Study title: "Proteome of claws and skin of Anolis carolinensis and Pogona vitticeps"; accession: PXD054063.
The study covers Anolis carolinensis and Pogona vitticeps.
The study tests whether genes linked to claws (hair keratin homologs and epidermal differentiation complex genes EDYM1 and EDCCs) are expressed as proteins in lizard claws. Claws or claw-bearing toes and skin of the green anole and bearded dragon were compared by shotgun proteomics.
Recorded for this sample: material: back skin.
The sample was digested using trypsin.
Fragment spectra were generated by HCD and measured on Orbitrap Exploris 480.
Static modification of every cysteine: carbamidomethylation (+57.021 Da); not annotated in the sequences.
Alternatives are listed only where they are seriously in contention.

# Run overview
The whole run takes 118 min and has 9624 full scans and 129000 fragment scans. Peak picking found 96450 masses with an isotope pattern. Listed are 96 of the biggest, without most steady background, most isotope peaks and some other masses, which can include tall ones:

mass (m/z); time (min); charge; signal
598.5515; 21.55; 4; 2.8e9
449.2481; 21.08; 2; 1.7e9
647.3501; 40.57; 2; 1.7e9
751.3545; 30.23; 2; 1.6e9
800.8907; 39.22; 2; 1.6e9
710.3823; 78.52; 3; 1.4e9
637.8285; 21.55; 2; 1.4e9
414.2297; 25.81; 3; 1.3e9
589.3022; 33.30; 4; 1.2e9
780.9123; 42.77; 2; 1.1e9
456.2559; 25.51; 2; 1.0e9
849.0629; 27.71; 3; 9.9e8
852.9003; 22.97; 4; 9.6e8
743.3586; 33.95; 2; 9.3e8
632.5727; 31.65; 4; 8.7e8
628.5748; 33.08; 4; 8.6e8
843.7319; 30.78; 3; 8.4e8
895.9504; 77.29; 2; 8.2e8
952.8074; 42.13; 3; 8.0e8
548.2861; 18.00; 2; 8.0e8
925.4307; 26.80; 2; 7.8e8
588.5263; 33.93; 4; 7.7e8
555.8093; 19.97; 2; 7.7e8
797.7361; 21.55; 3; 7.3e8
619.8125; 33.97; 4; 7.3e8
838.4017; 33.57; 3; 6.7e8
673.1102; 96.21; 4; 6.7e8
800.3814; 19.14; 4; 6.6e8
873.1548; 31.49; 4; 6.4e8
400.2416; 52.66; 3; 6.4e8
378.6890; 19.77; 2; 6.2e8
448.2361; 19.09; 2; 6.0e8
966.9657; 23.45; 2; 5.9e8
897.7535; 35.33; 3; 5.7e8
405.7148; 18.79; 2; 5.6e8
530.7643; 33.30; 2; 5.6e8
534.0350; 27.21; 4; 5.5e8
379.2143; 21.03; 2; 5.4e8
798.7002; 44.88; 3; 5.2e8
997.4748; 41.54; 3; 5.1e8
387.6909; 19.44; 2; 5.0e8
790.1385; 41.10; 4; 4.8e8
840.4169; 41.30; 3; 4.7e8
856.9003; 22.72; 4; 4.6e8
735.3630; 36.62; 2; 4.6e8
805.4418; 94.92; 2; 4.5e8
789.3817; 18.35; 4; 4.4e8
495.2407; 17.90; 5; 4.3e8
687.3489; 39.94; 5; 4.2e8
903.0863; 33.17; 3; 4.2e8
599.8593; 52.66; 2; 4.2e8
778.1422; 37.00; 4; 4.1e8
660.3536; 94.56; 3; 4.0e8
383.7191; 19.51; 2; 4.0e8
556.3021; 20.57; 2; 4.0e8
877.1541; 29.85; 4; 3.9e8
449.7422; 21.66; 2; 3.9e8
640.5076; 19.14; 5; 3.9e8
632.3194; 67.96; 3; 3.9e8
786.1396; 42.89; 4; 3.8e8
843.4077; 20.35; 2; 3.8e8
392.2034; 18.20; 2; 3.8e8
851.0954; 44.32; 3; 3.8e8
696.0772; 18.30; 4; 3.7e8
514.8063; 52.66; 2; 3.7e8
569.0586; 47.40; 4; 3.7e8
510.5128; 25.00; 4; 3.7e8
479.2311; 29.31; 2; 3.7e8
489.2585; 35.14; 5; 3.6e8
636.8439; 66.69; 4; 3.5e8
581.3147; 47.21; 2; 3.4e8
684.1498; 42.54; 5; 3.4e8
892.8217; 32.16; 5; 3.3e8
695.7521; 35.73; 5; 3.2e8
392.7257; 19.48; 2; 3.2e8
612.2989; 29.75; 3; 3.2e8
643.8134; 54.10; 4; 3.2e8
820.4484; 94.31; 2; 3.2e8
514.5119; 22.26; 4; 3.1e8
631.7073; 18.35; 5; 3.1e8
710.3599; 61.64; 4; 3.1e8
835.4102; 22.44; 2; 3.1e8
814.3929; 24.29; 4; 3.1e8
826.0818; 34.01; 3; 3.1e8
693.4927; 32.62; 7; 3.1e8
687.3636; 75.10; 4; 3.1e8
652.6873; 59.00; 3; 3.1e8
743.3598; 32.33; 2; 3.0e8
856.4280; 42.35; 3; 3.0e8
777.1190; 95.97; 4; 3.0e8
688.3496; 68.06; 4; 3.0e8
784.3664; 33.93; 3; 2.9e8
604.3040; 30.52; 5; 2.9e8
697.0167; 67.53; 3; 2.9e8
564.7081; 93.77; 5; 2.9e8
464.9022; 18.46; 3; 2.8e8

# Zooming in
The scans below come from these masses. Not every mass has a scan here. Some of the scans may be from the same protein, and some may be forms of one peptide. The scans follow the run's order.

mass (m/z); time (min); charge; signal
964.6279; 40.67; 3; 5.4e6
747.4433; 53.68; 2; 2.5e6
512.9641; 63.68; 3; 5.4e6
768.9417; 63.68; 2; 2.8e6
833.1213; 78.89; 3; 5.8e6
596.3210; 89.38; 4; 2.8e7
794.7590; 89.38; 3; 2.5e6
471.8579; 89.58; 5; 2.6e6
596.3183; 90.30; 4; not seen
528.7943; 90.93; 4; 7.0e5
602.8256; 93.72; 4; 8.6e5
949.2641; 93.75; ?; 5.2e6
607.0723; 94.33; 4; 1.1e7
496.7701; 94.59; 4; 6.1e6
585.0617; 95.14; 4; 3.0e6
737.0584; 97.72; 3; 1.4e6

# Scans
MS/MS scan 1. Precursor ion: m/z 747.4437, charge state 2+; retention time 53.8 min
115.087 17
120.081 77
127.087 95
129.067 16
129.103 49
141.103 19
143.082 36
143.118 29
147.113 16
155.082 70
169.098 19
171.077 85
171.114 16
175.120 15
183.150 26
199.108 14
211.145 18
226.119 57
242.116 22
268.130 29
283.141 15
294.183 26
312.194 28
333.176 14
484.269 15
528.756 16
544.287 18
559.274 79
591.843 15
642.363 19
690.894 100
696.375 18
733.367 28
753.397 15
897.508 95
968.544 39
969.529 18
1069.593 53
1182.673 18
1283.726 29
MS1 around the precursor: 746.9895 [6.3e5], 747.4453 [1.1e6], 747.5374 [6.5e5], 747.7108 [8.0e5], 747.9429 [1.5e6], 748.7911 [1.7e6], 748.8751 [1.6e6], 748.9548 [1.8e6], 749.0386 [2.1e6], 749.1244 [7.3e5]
Match: IPTLTAPKIPEGEK [fairly confident, 90%]
What each peak is: y1-H2O at 129.10; internal AP-CO at 141.10; y1 at 147.11; internal AP at 169.10; internal PT-CO at 171.11; a2 at 183.15; internal PT at 199.11; b2 at 211.15; b3-H2O at 294.18; b3 at 312.19; y3 at 333.18; y5 at 559.27; y11++ at 591.84; y12++ at 642.36; y13++ at 690.89; y8 at 897.51; y9 at 968.54; y10 at 1069.59; y11 at 1182.67; y12 at 1283.73

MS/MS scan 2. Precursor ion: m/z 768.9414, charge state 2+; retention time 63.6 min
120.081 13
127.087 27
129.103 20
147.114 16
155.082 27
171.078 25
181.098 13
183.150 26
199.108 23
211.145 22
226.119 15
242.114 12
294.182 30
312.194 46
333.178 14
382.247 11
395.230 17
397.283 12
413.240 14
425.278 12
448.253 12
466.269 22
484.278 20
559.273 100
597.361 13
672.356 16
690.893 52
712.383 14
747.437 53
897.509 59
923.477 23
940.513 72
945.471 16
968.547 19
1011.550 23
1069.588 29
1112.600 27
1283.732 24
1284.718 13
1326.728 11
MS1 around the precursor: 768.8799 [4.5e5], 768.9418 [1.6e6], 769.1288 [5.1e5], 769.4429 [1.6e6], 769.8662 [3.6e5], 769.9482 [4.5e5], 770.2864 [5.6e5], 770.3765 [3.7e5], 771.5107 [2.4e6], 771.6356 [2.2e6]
Against scan 1, this peptide measures about 43.00 Da heavier. Recurring here: that scan's b2, b3, y1, y3 and y5. Moved by the same mass: scan 1's y8 to 940.51, y9 to 1011.55, y10 to 1112.60, y12 to 1326.73.
Match: IPTLTAPK(carb)IPEGEK [fairly confident, 90%]
What each peak is: y1-H2O at 129.10; y1 at 147.11; internal PT-H2O at 181.10; a2 at 183.15; internal PT at 199.11; b2 at 211.15; b3-H2O at 294.18; b3 at 312.19; y3 at 333.18; internal PK(carb)I at 382.25; a4 at 397.28; internal PTLT at 413.24; b4 at 425.28; internal PTLTA at 484.28; y5 at 559.27; b6 at 597.36; y6 at 672.36; y8-NH3 at 923.48; y8 at 940.51; y9 at 1011.55; y10 at 1112.60; y12 at 1326.73

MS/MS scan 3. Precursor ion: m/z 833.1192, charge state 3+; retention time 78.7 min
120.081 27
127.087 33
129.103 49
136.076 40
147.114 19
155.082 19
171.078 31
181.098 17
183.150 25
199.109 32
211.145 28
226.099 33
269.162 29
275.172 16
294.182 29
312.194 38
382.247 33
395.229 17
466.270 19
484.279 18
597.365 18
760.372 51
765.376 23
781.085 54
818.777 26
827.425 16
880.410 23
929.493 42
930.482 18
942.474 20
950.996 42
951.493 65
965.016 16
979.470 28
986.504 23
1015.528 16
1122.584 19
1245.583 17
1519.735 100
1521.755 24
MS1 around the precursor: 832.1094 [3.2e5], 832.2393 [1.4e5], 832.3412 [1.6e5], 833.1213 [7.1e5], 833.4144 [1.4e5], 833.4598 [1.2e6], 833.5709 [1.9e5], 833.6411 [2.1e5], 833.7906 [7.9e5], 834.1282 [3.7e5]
Match: IPTLTAPK(carb)IPEGEKVDFDDIQK [tentative, 40%]; or other [tentative, 60%]
What each peak is: immonium F at 120.08; y1-H2O at 129.10; y1 at 147.11; internal PT-H2O at 181.10; a2 at 183.15; internal PT at 199.11; b2 at 211.15; internal PK(carb) at 269.16; y2 at 275.17; b3-H2O at 294.18; b3 at 312.19; internal PK(carb)I at 382.25; internal PTLTA at 484.28; b6 at 597.37; y13++ at 760.37; y6 at 765.38; y7 at 880.41; y16-NH3++ at 942.47; y16++ at 951.00; y16++ 13C at 951.49; y8 at 979.47; y17++ at 986.50; y13 at 1519.74

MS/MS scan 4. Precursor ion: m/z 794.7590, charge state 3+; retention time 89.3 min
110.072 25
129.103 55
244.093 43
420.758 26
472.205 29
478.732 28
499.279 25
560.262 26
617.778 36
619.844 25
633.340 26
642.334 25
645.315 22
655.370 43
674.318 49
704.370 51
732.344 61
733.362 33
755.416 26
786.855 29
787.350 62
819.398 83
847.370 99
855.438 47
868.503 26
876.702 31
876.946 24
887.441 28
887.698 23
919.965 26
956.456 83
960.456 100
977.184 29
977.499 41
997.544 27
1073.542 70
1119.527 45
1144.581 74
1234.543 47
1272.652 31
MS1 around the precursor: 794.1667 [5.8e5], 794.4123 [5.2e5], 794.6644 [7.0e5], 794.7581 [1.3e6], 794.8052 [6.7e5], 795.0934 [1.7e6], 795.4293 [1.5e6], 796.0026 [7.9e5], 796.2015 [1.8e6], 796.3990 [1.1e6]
Match: RQNKDLIELQALIDSHFEGR [confident, 99%]
What each peak is: immonium H at 110.07; b8++ at 499.28; b10++ at 619.84; b5 at 642.33; y5 at 645.32; b11++ at 655.37; y6 at 732.34; b6 at 755.42; y7 at 847.37; b7 at 868.50; y16-NH3++ at 919.97; y8 at 960.46; b8 at 997.54; y9 at 1073.54; y10 at 1144.58; y11 at 1272.65

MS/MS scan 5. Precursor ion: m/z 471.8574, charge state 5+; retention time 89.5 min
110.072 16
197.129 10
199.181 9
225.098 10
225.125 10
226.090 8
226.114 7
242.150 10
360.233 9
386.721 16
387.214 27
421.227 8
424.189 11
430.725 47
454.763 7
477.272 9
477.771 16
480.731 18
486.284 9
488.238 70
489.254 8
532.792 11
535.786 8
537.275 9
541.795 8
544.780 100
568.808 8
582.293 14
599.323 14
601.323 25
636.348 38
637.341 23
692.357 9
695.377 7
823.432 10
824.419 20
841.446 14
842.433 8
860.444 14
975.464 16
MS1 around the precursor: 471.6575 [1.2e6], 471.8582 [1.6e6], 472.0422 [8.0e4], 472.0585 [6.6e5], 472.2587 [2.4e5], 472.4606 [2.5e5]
Match: QNKDLIELQALIDSHFEGRK via the M+1 peak [confident, 99%]
What each peak is: immonium H at 110.07; b2-H2O at 225.10; internal LQ at 242.15; y3 at 360.23; y6++ at 387.21; b7++ at 421.23; y7++ at 430.73; b8++ at 477.77; y8++ at 488.24; b9-H2O++ at 532.79; b9++ at 541.80; y9++ at 544.78; b10-NH3++ at 568.81; b5-NH3 at 582.29; b5 at 599.32; y10++ at 601.32; y5 at 636.35; y12-NH3++ at 692.36; b6-NH3 at 695.38; b7-H2O at 823.43; b7-NH3 at 824.42; b7 at 841.45; y7-H2O at 842.43; y7 at 860.44; y8 at 975.46

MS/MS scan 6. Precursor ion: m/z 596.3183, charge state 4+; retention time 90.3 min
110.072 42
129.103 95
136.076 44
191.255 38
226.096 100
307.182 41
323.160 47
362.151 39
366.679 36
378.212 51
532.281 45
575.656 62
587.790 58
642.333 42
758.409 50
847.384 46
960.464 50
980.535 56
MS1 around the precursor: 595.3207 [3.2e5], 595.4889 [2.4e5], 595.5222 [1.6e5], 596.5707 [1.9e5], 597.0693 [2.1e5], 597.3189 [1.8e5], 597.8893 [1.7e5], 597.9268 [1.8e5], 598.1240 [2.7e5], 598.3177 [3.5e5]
The same neutral mass as scan 4, in a different charge state. Recurring here: that scan's b5, y7 and y8.
Match: RQNKDLIELQALIDSHFEGR [fairly confident, 90%]
What each peak is: immonium H at 110.07; y5++ at 323.16; y6++ at 366.68; b6++ at 378.21; b5 at 642.33; y7 at 847.38; y8 at 960.46; b8-NH3 at 980.54

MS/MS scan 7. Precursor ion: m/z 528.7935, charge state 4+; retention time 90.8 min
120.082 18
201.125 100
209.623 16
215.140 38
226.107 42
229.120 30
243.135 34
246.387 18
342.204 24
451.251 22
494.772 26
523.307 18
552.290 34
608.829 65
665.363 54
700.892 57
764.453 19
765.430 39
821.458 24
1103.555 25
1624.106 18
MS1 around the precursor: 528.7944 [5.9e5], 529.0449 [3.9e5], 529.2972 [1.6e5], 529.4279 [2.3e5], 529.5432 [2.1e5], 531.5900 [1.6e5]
Match: DLIELQALIDSHFEGRKK [confident, 99%]
What each peak is: immonium F at 120.08; a2 at 201.13; internal IE-CO at 215.14; b2 at 229.12; internal IE at 243.14; b3 at 342.20; y7++ at 451.25; y8++ at 494.77; y9++ at 552.29; y10++ at 608.83; y11++ at 665.36; y12++ at 700.89; y6 at 764.45; b7-H2O at 765.43; y14++ at 821.46; y9 at 1103.56

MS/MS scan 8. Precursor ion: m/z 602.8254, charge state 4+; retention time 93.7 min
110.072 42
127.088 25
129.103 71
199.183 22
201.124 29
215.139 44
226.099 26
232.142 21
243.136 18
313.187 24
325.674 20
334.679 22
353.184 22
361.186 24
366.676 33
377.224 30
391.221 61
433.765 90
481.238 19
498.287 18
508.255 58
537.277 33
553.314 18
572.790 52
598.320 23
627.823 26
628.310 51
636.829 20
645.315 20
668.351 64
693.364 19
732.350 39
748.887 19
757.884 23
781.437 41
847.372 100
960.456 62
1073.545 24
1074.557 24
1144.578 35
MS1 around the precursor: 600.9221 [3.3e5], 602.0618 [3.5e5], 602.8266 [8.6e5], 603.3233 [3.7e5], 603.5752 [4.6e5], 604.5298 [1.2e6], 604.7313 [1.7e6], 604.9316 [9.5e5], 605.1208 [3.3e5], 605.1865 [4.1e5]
Relative to scan 4, this peptide measures about 26.02 Da heavier. Recurring here: that scan's y5, y6, y7, y8, y9 and y10. Moved by the same mass: that scan's b5 to 668.35, b6 to 781.44.
Match: (+26)-RQNKDLIELQALIDSHFEGR [leaning, 75%]; or other [doubtful, 25%]
What each peak is: immonium H at 110.07; internal IE-CO at 215.14; y2 at 232.14; internal IE at 243.14; internal LQA at 313.19; b5-H2O++ at 325.67; b5++ at 334.68; y3 at 361.19; y6++ at 366.68; b6++ at 391.22; y4 at 508.26; y9++ at 537.28; b4 at 553.31; y10++ at 572.79; precursor-H2O++++ at 598.32; y11-H2O++ at 627.82; y11-NH3++ at 628.31; y11++ at 636.83; y5 at 645.32; b5 at 668.35; y12++ at 693.36; y6 at 732.35; y13-H2O++ at 748.89; y13++ at 757.88; b6 at 781.44; y7 at 847.37; y8 at 960.46; y9 at 1073.55; y9 13C at 1074.56; y10 at 1144.58

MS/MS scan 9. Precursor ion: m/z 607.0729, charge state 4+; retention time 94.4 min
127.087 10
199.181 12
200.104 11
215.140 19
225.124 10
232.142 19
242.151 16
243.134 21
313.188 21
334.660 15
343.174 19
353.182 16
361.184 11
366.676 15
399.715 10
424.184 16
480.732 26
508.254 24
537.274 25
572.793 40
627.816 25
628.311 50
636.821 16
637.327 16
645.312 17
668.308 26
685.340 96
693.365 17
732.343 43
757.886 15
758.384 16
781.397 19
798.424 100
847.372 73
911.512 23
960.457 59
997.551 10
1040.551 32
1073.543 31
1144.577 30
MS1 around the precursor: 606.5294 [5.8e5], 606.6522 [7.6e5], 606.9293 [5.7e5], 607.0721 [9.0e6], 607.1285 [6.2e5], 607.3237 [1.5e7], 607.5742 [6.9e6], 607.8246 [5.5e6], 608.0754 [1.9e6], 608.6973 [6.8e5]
Compared with scan 4, the neutral mass is about 43.01 Da heavier. The peaks in common include that scan's y5, y6, y7, y8, y9 and y10. Shifted by that mass: that scan's b5 to 685.34, b6 to 798.42, b7 to 911.51, b8 to 1040.55.
Match: RQNK(carb)DLIELQALIDSHFEGR [fairly confident, 90%]
What each peak is: internal QA at 200.10; internal IE-CO at 215.14; internal IE-H2O at 225.12; y2 at 232.14; internal LQ at 242.15; internal IE at 243.13; internal LQA at 313.19; b5-NH3++ at 334.66; b5++ at 343.17; y3 at 361.18; y6++ at 366.68; b6++ at 399.72; y8++ at 480.73; y4 at 508.25; y9++ at 537.27; y10++ at 572.79; y11-H2O++ at 627.82; y11-NH3++ at 628.31; y11++ at 636.82; y11++ 13C at 637.33; y5 at 645.31; b5-NH3 at 668.31; b5 at 685.34; y12++ at 693.37; y6 at 732.34; y13++ at 757.89; y13++ 13C at 758.38; b6-NH3 at 781.40; b6 at 798.42; y7 at 847.37; b7 at 911.51; y8 at 960.46; b8 at 1040.55; y9 at 1073.54; y10 at 1144.58

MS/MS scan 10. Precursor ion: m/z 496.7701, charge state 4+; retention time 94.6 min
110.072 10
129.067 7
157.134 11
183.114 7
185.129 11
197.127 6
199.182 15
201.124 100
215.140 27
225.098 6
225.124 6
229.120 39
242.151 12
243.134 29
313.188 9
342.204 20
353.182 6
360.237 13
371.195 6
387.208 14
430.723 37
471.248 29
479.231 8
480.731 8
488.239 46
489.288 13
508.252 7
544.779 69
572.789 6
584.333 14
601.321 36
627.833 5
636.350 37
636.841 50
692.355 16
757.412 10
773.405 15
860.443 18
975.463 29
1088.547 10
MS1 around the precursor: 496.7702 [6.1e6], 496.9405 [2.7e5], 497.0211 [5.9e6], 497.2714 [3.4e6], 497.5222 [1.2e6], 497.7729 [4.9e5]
Relative to scan 7, this peptide measures about 128.09 Da lighter. The peaks in common include that scan's b2 and b3. Moved by the same mass, divided by the ion's charge: scan 7's y6 to 636.35 (y5 here), y7++ to 387.21 (y6++ here), y8++ to 430.72 (y7++ here), y9 to 975.46 (y8 here), y9++ to 488.24 (y8++ here).
Match: DLIELQALIDSHFEGRK [confident, 99%]
What each peak is: immonium H at 110.07; internal AL-CO at 157.13; internal AL at 185.13; a2 at 201.12; internal IE-CO at 215.14; internal SH at 225.10; internal IE-H2O at 225.12; b2 at 229.12; internal LQ at 242.15; internal IE at 243.13; internal LQA at 313.19; b3 at 342.20; internal ELQ-H2O at 353.18; y3 at 360.24; internal ELQ at 371.20; y6++ at 387.21; y7++ at 430.72; b4 at 471.25; y8-H2O++ at 479.23; y8++ at 488.24; y9++ at 544.78; b5 at 584.33; y10++ at 601.32; y11-H2O++ at 627.83; y5 at 636.35; y11++ at 636.84; y12-NH3++ at 692.36; y13++ at 757.41; y6 at 773.41; y7 at 860.44; y8 at 975.46; y9 at 1088.55

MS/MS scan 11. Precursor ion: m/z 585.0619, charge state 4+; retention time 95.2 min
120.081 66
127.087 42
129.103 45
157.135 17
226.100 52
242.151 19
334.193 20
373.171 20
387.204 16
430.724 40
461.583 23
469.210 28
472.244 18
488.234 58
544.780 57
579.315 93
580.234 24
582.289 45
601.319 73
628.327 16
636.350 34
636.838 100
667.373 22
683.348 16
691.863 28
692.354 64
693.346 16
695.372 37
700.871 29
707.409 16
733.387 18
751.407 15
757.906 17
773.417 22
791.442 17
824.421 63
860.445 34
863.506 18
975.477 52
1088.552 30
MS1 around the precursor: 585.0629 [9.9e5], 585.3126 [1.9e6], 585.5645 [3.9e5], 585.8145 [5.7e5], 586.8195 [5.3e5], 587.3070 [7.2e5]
Against scan 10, the neutral mass is about 353.17 Da heavier. The peaks in common include that scan's y7, y7++, y8, y8++, y9, y9++, y10++ and y11++. Moved by the same mass: that scan's b2 to 582.29 (b5 here), b3 to 695.37 (b6 here), b4 to 824.42 (b7 here).
Match: (pyro)-QNKDLIELQALIDSHFEGRK [confident, 99%]
What each peak is: immonium F at 120.08; y1-H2O at 129.10; b4-H2O++ at 226.10; internal LQ at 242.15; y6++ at 387.20; y7++ at 430.72; b4 at 469.21; y4-NH3 at 472.24; y8++ at 488.23; y9++ at 544.78; b5 at 582.29; y10++ at 601.32; y11-NH3++ at 628.33; y5 at 636.35; y11++ at 636.84; y12-H2O++ at 691.86; y12-NH3++ at 692.35; b6 at 695.37; y12++ at 700.87; y6 at 773.42; b7 at 824.42; y7 at 860.45; y8 at 975.48; y9 at 1088.55

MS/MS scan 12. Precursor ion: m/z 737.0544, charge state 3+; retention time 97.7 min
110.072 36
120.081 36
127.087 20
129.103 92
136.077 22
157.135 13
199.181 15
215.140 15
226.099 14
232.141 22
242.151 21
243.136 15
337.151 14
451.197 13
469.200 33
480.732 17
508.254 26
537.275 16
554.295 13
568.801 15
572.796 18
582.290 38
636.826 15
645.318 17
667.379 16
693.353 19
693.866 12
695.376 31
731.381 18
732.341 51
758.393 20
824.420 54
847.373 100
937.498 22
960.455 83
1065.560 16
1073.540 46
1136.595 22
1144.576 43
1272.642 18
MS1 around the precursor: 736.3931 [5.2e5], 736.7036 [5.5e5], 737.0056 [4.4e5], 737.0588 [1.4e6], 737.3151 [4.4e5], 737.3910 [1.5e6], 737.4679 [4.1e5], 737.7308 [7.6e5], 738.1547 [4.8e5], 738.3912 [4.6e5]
Against scan 11, this peptide measures about 128.08 Da lighter. Recurring here: scan 11's b4, b5, b6 and b7. Shifted by that mass, divided by the ion's charge: scan 11's y9 to 960.46 (y8 here), y9++ to 480.73 (y8++ here), y10++ to 537.28 (y9++ here), y11++ to 572.80 (y10++ here), y12++ to 636.83 (y11++ here).
Match: (pyro)-QNKDLIELQALIDSHFEGR [confident, 99%]
What each peak is: immonium H at 110.07; immonium F at 120.08; internal IE-CO at 215.14; b4-H2O++ at 226.10; y2 at 232.14; internal LQ at 242.15; internal IE at 243.14; b3-NH3 at 337.15; b4-H2O at 451.20; b4 at 469.20; y8++ at 480.73; y4 at 508.25; y9++ at 537.28; a5 at 554.30; b10++ at 568.80; y10++ at 572.80; b5 at 582.29; y11++ at 636.83; y5 at 645.32; a6 at 667.38; y12++ at 693.35; b6 at 695.38; precursor-NH3+++ at 731.38; y6 at 732.34; b7 at 824.42; y7 at 847.37; b8 at 937.50; y8 at 960.46; b9 at 1065.56; y9 at 1073.54; b10 at 1136.60; y10 at 1144.58; y11 at 1272.64

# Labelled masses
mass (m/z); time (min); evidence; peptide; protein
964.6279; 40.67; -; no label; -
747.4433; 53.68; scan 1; IPTLTAPKIPEGEK; TNNT3
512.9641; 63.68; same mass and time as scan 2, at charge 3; IPTLTAPK(carb)IPEGEK; TNNT3
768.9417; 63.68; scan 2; IPTLTAPK(carb)IPEGEK; TNNT3
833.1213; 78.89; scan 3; IPTLTAPK(carb)IPEGEKVDFDDIQK (only a guess); TNNT3, if the peptide is right
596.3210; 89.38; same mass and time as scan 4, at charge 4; RQNKDLIELQALIDSHFEGR; TNNT3
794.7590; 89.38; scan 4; RQNKDLIELQALIDSHFEGR; TNNT3
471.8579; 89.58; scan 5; QNKDLIELQALIDSHFEGRK via the M+1 peak; TNNT3
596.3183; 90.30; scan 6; RQNKDLIELQALIDSHFEGR; TNNT3
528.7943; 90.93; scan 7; DLIELQALIDSHFEGRKK; TNNT3
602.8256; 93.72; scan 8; (+26)-RQNKDLIELQALIDSHFEGR (uncertain); TNNT3, if the peptide is right
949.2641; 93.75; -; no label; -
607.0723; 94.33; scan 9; RQNK(carb)DLIELQALIDSHFEGR; TNNT3
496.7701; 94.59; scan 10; DLIELQALIDSHFEGRK; TNNT3
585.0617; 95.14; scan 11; (pyro)-QNKDLIELQALIDSHFEGRK; TNNT3
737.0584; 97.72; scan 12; (pyro)-QNKDLIELQALIDSHFEGR; TNNT3

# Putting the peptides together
- Scans 1, 2, 4, 5, 6, 7, 9, 10, 11 and 12: 6 peptides of Troponin T, fast skeletal muscle (TNNT3, A0ABM5FL80). These scans cover residues 23-36 and 46-67 of its 239 residues. Scans 3 and 8 may belong here too.